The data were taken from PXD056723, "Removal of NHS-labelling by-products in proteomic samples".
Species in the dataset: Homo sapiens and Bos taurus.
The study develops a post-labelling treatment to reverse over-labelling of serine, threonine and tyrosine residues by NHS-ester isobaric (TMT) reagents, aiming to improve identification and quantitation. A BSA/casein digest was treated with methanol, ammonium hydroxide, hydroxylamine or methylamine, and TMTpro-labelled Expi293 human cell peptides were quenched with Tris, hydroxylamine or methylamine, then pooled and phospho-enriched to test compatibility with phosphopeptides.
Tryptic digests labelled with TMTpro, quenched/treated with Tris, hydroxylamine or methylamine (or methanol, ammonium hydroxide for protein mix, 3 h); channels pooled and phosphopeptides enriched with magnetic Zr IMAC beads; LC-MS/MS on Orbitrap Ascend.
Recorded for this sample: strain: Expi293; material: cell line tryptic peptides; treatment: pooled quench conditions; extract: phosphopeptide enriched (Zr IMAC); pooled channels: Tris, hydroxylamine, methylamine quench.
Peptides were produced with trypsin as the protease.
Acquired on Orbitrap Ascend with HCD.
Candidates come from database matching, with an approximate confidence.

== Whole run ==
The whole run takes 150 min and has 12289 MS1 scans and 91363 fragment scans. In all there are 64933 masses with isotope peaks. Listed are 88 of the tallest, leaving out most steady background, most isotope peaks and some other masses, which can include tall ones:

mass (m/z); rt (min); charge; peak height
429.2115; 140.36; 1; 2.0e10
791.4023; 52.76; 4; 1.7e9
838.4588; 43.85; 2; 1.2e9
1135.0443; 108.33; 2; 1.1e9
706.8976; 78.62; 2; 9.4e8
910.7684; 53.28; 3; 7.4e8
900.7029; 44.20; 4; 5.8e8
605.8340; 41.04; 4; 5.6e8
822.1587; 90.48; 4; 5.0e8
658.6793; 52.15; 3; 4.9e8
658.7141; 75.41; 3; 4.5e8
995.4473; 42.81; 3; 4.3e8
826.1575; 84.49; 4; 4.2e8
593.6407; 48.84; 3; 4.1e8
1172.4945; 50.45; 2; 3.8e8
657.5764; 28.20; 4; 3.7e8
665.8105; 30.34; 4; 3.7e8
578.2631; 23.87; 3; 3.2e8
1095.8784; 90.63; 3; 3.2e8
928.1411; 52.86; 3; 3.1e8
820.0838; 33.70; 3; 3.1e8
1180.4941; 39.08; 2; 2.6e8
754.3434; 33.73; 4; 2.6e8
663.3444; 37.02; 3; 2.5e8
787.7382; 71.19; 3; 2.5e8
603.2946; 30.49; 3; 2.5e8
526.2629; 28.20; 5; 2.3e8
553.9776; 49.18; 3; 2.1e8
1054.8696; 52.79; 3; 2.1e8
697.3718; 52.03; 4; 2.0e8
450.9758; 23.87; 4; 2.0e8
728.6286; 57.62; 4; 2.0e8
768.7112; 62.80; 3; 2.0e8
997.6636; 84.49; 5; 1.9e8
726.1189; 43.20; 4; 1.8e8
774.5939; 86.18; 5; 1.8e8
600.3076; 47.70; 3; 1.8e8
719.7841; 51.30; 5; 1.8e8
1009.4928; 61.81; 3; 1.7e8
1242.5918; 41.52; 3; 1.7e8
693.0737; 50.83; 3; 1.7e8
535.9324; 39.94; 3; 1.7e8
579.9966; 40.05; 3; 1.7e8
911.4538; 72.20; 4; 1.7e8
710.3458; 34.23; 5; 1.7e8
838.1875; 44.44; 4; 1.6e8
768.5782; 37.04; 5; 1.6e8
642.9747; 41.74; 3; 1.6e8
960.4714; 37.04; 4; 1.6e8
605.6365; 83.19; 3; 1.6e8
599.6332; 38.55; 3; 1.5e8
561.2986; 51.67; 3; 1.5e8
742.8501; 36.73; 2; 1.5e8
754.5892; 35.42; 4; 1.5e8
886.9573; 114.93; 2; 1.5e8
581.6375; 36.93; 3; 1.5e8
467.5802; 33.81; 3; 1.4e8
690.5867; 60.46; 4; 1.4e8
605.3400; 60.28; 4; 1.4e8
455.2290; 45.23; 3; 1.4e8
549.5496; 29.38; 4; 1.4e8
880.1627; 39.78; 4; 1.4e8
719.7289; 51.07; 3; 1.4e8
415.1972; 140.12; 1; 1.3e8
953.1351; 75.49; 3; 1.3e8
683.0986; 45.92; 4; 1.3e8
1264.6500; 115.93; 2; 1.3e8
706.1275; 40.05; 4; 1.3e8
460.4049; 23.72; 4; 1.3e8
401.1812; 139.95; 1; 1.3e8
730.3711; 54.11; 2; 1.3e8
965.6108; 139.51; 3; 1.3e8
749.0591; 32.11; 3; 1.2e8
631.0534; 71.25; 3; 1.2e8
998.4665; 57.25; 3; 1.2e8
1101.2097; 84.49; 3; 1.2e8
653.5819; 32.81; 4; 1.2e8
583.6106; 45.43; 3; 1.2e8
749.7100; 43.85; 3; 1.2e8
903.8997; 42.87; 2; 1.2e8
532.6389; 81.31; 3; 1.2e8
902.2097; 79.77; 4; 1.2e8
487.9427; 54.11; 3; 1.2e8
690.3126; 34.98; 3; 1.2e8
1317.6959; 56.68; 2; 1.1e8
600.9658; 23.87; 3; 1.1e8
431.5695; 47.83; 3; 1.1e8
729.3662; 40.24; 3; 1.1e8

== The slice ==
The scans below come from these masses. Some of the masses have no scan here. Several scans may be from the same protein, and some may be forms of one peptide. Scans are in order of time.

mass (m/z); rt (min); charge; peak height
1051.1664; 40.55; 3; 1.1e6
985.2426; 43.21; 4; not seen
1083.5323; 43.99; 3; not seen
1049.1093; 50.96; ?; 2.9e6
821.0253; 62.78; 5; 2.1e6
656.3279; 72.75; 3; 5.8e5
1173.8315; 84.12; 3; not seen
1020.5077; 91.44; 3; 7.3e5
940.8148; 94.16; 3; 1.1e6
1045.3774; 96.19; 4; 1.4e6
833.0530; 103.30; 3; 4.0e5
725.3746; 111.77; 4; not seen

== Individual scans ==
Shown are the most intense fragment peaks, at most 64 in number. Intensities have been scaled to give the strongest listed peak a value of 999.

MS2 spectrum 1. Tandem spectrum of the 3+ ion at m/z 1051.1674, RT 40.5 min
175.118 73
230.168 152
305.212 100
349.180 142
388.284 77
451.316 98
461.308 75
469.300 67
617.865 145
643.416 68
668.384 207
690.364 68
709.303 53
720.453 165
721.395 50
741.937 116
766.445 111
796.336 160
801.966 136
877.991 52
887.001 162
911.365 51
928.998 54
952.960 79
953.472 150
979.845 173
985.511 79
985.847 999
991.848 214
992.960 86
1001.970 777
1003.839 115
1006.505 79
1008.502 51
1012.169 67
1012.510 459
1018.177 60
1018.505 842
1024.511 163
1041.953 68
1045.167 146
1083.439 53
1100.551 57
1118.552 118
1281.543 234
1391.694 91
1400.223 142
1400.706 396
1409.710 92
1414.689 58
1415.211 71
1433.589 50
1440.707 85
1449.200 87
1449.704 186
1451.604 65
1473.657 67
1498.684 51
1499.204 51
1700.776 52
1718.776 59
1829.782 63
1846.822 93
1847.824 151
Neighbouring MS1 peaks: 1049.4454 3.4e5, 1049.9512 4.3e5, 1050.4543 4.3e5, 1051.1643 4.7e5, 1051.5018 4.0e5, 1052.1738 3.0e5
What each peak is:
175.12  y1+ +R
349.18  y3+ +SS
709.30  y7+
796.34  y8+ +S
911.37  y9+ +D
1083.44  y11+ +AT
1281.54  y13+ +PT
469.30  b3++ +(+304.21)-AEK(+304.21)
617.87  b6++ +PAE
668.38  b7++ +T
766.45  b9++ +PV
801.97  b10++ +A
1451.60  y15-H3PO4+
1718.78  y18-H3PO4+
887.00  b12-H3PO4++
1018.51  parent-H3PO4+++
1045.17  parent-H2O+++
305.21  tag ion
Proposed sequence: (+304.21)-AEK(+304.21)PAETPVATS(+79.97)PTATDSTSGDSSR, 90%; (+304.21)-AEK(+304.21)PAETPVAT(+79.97)SPTATDSTSGDSSR, 5%
Localization is not certain.
Source protein: UV excision repair protein RAD23 homolog B (RAD23B, P54727)

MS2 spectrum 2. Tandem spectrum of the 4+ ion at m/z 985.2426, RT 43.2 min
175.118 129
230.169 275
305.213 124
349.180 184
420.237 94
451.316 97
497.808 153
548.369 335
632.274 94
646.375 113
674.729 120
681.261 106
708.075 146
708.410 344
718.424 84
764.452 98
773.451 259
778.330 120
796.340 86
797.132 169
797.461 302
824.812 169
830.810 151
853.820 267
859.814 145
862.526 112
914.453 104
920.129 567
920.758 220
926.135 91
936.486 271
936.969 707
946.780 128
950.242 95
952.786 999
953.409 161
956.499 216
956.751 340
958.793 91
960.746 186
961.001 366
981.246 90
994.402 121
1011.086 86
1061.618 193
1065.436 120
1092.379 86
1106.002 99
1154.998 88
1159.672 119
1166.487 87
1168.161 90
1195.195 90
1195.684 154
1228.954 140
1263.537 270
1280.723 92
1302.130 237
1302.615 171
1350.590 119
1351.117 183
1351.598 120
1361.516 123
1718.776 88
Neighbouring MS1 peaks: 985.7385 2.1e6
What each peak is:
175.12  y1+ +R
349.18  y3+ +SS
1092.38  y10+
1361.52  y13+ +PTA
681.26  y13++
497.81  b3++ +(+304.21)-QEK(+304.21)
646.38  b6++ +PAE
862.53  b7++ +K(+304.21)
1011.09  b10++ +PAE
1061.62  b11++ +T
708.08  b11+++
1159.67  b13++ +PV
773.45  b13+++
1195.20  b14++ +A
797.13  b14+++
830.81  b15+++ +T
859.81  b16+++ +S
778.33  y8-H3PO4+
994.40  y10-H3PO4+
1065.44  y11-H3PO4+
1166.49  y12-H3PO4+
1263.54  y13-H3PO4+
632.27  y13-H3PO4++
1718.78  y18-H3PO4+
1280.72  b16-NH3++
960.75  parent-H3PO4++++
305.21  tag ion
708.41  b11+++ isotope
797.46  b14+++ isotope
961.00  parent-H3PO4++++ isotope
Proposed sequence: (+304.21)-QEK(+304.21)PAEK(+304.21)PAETPVATSPTATDS(+79.97)TSGDSSR, 35%; (+304.21)-QEK(+304.21)PAEK(+304.21)PAETPVATSPTATDSTS(+79.97)GDSSR, 25%; (+304.21)-QEK(+304.21)PAEK(+304.21)PAETPVATSPTAT(+79.97)DSTSGDSSR, 20%; (+304.21)-QEK(+304.21)PAEK(+304.21)PAETPVATSPTATDST(+79.97)SGDSSR, 15%
Localization is not certain.
Source protein: UV excision repair protein RAD23 homolog B (RAD23B, P54727)

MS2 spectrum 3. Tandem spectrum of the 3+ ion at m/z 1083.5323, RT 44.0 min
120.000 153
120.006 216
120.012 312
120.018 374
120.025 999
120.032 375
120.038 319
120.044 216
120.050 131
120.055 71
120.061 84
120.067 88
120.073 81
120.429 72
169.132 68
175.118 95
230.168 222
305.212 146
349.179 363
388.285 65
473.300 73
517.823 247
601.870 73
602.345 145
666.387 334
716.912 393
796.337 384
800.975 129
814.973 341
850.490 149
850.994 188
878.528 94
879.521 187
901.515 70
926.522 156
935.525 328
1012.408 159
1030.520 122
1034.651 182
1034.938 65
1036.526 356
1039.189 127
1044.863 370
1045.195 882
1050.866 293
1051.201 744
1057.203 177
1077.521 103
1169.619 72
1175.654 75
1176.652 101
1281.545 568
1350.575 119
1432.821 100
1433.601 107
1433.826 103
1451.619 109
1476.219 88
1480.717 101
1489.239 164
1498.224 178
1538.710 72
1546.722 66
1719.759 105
Relative to scan 1, the neutral mass is about 97.09 Da heavier. Recurring here: that scan's y1+, y3+, y8+ and y13+.
What each peak is:
175.12  y1+ +R
349.18  y3+ +SS
796.34  y8+
1012.41  y10+ +TD
1281.55  y13+ +PTA
473.30  b2+ +(+304.21)-PA
602.35  b3+ +E
517.82  b4++ +K(+304.21)
601.87  b6++ +PA
666.39  b7++ +E
1432.82  b8+ +T
716.91  b8++
814.97  b10++ +PV
850.49  b11++ +A
1350.58  y14-H3PO4+
1451.62  y15-H3PO4+
935.53  b13-H3PO4++
1050.87  parent-H3PO4+++
1077.52  parent-H2O+++
305.21  tag ion
850.99  b11++ isotope
1051.20  parent-H3PO4+++ isotope
1433.83  b8+ isotope
Proposed sequence: (+304.21)-PAEK(+304.21)PAETPVATS(+79.97)PTATDSTSGDSSR, 95%
Source protein: UV excision repair protein RAD23 homolog B (RAD23B, P54727)

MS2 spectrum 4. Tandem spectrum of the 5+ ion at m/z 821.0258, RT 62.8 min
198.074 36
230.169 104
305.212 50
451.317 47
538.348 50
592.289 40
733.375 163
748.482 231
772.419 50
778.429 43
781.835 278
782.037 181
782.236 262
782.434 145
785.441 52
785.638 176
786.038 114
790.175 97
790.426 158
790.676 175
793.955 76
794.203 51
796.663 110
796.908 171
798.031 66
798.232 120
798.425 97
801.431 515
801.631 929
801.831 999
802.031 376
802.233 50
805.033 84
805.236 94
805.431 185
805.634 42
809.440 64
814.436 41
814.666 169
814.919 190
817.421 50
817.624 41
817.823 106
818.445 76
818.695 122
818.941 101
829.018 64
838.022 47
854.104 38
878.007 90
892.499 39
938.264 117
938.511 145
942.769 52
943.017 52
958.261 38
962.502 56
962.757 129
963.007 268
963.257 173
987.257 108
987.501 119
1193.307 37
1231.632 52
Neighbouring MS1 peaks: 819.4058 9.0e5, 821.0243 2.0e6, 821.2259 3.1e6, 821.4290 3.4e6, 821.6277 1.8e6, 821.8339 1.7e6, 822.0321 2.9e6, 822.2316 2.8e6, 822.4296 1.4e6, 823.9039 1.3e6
What each peak is:
451.32  y1+ +K(+304.21)
538.35  y2+ +S
748.48  y4+ +PL
878.01  y10++
592.29  b8++
829.02  y10-H3PO4++
733.38  b5-H3PO4+
801.43  parent-H3PO4^5
817.42  parent-H2O^5
817.62  parent-NH3^5
305.21  tag ion
801.63  parent-H3PO4^5 isotope
801.83  parent-H3PO4^5 2nd isotope
802.03  parent-H3PO4^5 3rd isotope
817.82  parent-NH3^5 isotope
Proposed sequence: (+304.21)-SQSGS(+79.97)PVRYQQETSVSQLPGRPK(+304.21)S(+79.97)PLSK(+304.21), 40%; (+304.21)-S(+79.97)QSGSPVRYQQETSVSQLPGRPK(+304.21)S(+79.97)PLSK(+304.21), 10%; (+304.21)-SQS(+79.97)GSPVRYQQETSVSQLPGRPK(+304.21)S(+79.97)PLSK(+304.21), 5%
Localization is not certain.
Source protein: Protein TANC2 (TANC2, Q9HCD6), if the peptide is right

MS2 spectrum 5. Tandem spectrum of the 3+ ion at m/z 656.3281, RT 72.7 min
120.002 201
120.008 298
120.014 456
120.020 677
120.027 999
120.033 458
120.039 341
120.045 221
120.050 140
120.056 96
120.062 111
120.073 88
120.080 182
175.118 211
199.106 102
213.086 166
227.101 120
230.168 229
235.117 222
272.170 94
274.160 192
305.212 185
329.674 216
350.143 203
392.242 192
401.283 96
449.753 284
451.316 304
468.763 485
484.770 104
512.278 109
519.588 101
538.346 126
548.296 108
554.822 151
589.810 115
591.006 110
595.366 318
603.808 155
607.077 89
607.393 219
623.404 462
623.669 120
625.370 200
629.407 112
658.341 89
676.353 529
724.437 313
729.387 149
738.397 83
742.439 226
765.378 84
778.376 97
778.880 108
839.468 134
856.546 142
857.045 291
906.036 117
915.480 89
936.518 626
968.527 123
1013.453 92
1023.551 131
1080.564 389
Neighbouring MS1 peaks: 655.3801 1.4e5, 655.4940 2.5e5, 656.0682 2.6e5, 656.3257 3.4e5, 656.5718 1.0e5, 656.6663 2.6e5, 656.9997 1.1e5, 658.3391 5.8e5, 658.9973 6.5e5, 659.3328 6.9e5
What each peak is:
175.12  y1+ +R
401.28  y3+ +LI
538.35  y4+ +H
625.37  y5+ +S
724.44  y6+ +V
839.47  y7+ +D
936.52  y8+ +P
468.76  y8++
1023.55  y9+ +S
512.28  y9++
1080.56  y10+ +G
392.24  b1+ +(+304.21)-S
548.30  b3-H3PO4+
676.35  b4-H3PO4+
1013.45  b7-H2O+
623.67  parent-H3PO4+++
305.21  tag ion
Proposed sequence: (+304.21)-SSS(+79.97)QLGSPDVSHLIR, 60%; (+304.21)-SS(+79.97)SQLGSPDVSHLIR, 40%
Localization is not certain.
Source protein: Protein TANC2 (TANC2, Q9HCD6)

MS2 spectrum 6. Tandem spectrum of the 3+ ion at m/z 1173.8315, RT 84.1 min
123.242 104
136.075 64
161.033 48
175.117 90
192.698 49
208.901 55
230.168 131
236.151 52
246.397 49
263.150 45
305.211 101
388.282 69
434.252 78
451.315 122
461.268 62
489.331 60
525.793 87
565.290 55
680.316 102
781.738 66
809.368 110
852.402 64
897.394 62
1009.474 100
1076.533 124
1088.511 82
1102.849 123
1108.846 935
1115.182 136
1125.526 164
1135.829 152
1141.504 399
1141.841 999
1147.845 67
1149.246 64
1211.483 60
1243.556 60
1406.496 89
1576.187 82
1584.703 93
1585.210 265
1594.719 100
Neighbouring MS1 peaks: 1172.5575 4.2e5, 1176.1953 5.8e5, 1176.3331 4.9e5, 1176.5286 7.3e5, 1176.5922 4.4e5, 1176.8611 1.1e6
What each peak is:
451.32  y1+ +K(+304.21)
461.27  y5++
525.79  y6++ +E
434.25  b1+ +(+304.21)-E
565.29  b2+ +M
680.32  b3+ +D
852.40  y11-H3PO4++
136.08  imm. Y
305.21  tag ion
Proposed sequence: (+304.21)-EMDES(+79.97)LANLSEDEYYS(+79.97)EEERNAK(+304.21), 40%; (+304.21)-EMDESLANLS(+79.97)EDEYYS(+79.97)EEERNAK(+304.21), 25%; (+304.21)-EMDES(+79.97)LANLS(+79.97)EDEYYSEEERNAK(+304.21), 5%
Localization is not certain.
Source protein: Lysine-specific histone demethylase 1A (KDM1A, O60341), if the peptide is right

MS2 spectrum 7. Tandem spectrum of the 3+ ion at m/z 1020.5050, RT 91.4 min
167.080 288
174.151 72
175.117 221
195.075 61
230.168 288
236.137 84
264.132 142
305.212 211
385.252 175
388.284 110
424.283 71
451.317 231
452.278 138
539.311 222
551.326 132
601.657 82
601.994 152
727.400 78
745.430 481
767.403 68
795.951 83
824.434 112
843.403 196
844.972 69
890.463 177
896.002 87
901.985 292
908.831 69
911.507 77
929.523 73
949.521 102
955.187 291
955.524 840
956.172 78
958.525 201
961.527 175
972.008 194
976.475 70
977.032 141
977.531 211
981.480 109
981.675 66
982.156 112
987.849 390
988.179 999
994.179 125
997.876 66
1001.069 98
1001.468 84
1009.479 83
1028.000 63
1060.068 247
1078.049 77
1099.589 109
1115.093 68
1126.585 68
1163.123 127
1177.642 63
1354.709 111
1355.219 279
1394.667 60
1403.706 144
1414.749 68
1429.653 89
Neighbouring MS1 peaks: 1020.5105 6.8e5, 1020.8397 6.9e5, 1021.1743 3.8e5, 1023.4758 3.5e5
What each peak is:
175.12  y1+ +R
385.25  y3+ +PL
843.40  y7+
452.28  b1+ +(+304.21)-F
539.31  b2+ +S
929.52  b6+
977.03  b13++
551.33  y5-H3PO4+
745.43  y7-H3PO4+
1009.48  y9-H3PO4+
1060.07  b15-H3PO4++
424.28  a1+
987.85  parent-H3PO4+++
305.21  tag ion
977.53  b13++ isotope
988.18  parent-H3PO4+++ isotope
Proposed sequence: (+304.21)-FSPPPVGGQGK(+304.21)EYPS(+79.97)PPPS(+79.97)PLR, 90%
Source protein: Protein TANC2 (TANC2, Q9HCD6)

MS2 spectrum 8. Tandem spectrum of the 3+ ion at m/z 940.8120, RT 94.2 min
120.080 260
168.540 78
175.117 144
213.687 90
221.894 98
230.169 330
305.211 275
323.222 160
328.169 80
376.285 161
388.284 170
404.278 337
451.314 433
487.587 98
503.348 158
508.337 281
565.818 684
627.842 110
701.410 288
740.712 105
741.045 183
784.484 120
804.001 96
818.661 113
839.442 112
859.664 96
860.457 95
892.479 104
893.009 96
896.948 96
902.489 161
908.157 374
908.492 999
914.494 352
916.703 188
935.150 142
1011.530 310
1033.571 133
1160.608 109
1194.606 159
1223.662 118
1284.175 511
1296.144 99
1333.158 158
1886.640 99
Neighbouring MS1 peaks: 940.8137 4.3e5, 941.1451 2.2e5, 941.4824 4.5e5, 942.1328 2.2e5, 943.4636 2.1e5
What each peak is:
451.31  y1+ +K(+304.21)
508.34  y2+ +G
784.48  y4+ +YL
1011.53  y12++
404.28  b1+ +(+304.21)-V
503.35  b2+ +V
839.44  b9++
896.95  b10++ +D
701.41  b4-H3PO4+
376.29  a1+
908.16  parent-H3PO4+++
935.15  parent-NH3+++
120.08  imm. F
305.21  tag ion
908.49  parent-H3PO4+++ isotope
Proposed sequence: (+304.21)-VVES(+79.97)PDFSK(+304.21)DEDYLGK(+304.21), 99%
Source protein: SEC23-interacting protein (SEC23IP, Q9Y6Y8)

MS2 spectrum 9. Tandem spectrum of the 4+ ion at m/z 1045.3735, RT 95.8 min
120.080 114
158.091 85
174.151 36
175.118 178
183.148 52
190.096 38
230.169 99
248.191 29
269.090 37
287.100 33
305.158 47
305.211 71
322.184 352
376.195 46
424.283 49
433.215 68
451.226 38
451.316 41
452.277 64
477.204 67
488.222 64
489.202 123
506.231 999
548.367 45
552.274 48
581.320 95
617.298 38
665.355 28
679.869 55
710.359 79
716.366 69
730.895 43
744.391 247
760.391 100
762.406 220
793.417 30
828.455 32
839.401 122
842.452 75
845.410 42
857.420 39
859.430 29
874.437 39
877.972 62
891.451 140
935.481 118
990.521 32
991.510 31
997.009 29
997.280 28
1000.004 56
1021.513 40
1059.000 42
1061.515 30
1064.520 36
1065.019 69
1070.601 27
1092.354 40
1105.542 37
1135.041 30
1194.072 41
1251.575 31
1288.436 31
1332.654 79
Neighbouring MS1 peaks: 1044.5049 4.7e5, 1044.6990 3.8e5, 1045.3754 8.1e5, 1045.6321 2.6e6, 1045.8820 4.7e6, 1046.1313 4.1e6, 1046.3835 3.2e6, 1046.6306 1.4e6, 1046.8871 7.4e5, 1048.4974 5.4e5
What each peak is: no ion series assigned
Proposed sequence: none found

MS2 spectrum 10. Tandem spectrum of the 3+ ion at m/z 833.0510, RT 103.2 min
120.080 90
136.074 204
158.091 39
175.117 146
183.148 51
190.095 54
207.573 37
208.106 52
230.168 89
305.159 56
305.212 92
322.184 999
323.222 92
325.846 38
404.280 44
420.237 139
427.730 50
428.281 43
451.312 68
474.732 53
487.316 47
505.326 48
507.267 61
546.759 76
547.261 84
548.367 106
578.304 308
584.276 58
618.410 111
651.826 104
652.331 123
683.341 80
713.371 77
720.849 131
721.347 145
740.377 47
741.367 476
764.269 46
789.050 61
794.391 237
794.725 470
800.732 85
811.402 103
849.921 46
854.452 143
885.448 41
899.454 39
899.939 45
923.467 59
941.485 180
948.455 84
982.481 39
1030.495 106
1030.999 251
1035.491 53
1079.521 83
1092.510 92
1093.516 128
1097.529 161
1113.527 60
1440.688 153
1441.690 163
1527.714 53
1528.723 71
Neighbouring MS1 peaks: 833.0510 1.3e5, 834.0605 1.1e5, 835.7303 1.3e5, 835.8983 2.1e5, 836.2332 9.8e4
What each peak is:
175.12  y1+ +R
322.18  y2+ +F
584.28  y4+ +FD
683.34  y5+ +V
811.40  y6+ +Q
948.46  y7+ +H
474.73  y7++
1035.49  y8+ +S
1092.51  y9+ +G
546.76  y9++
651.83  y11++ +PL
420.24  b1+ +(+304.21)-D
507.27  b2+ +S
578.30  b3+ +A
741.37  b4+ +Y
854.45  b5+ +I
941.49  b6+ +S
158.09  y1-NH3+
305.16  y2-NH3+
923.47  b6-H2O+
1097.53  b8-H3PO4+
713.37  a4+
120.08  imm. F
136.07  imm. Y
305.21  tag ion
547.26  y9++ isotope
652.33  y11++ isotope
Proposed sequence: (+304.21)-DSAYISSS(+79.97)PLGSHQVFDFR, 85%; (+304.21)-DSAYISS(+79.97)SPLGSHQVFDFR, 10%
Localization is not certain.
Source protein: Protein TANC2 (TANC2, Q9HCD6)

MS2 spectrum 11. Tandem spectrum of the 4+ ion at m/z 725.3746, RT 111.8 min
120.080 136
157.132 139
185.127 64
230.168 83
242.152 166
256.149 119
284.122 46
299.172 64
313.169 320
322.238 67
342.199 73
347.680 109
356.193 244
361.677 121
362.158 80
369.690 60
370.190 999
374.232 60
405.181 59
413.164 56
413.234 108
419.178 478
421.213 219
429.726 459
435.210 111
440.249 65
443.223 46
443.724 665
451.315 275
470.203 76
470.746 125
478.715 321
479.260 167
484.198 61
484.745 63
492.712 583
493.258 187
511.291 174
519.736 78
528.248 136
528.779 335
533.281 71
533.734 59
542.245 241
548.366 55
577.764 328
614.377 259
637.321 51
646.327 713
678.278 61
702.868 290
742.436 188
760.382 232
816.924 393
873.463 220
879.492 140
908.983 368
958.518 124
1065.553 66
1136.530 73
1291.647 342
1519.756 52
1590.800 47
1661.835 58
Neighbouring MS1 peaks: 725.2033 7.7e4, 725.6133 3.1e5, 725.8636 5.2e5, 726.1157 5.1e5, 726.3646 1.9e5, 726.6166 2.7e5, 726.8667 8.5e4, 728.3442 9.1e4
What each peak is: no ion series assigned
Proposed sequence: unassigned

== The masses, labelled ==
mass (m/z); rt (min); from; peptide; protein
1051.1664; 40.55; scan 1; (+304.21)-AEK(+304.21)PAETPVATS(+79.97)PTATDSTSGDSSR (site uncertain); RAD23B
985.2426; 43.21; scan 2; (+304.21)-QEK(+304.21)PAEK(+304.21)PAETPVATSPTATDS(+79.97)TSGDSSR (site uncertain); RAD23B
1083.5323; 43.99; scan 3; (+304.21)-PAEK(+304.21)PAETPVATS(+79.97)PTATDSTSGDSSR; RAD23B
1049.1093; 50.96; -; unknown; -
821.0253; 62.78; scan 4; (+304.21)-SQSGS(+79.97)PVRYQQETSVSQLPGRPK(+304.21)S(+79.97)PLSK(+304.21) (only a guess); TANC2, if the peptide is right
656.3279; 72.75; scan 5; (+304.21)-SSS(+79.97)QLGSPDVSHLIR (site uncertain); TANC2
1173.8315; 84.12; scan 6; (+304.21)-EMDES(+79.97)LANLSEDEYYS(+79.97)EEERNAK(+304.21) (only a guess); KDM1A, if the peptide is right
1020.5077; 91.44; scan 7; (+304.21)-FSPPPVGGQGK(+304.21)EYPS(+79.97)PPPS(+79.97)PLR; TANC2
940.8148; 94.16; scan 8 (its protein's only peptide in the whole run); (+304.21)-VVES(+79.97)PDFSK(+304.21)DEDYLGK(+304.21); SEC23IP (rests on one peptide)
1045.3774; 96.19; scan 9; unknown; -
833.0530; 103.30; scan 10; (+304.21)-DSAYISSS(+79.97)PLGSHQVFDFR (site uncertain); TANC2
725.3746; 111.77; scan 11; unknown; -

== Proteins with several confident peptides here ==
- Scans 1, 2 and 3: 3 peptides of UV excision repair protein RAD23 homolog B (RAD23B, P54727). These scans cover residues 145-173 of its 409 residues.
- Scans 5, 7 and 10: 3 peptides of Protein TANC2 (TANC2, Q9HCD6). These scans cover residues 1451-1469, 1516-1537 and 1738-1752 of its 1990 residues. Scan 4 may belong here too.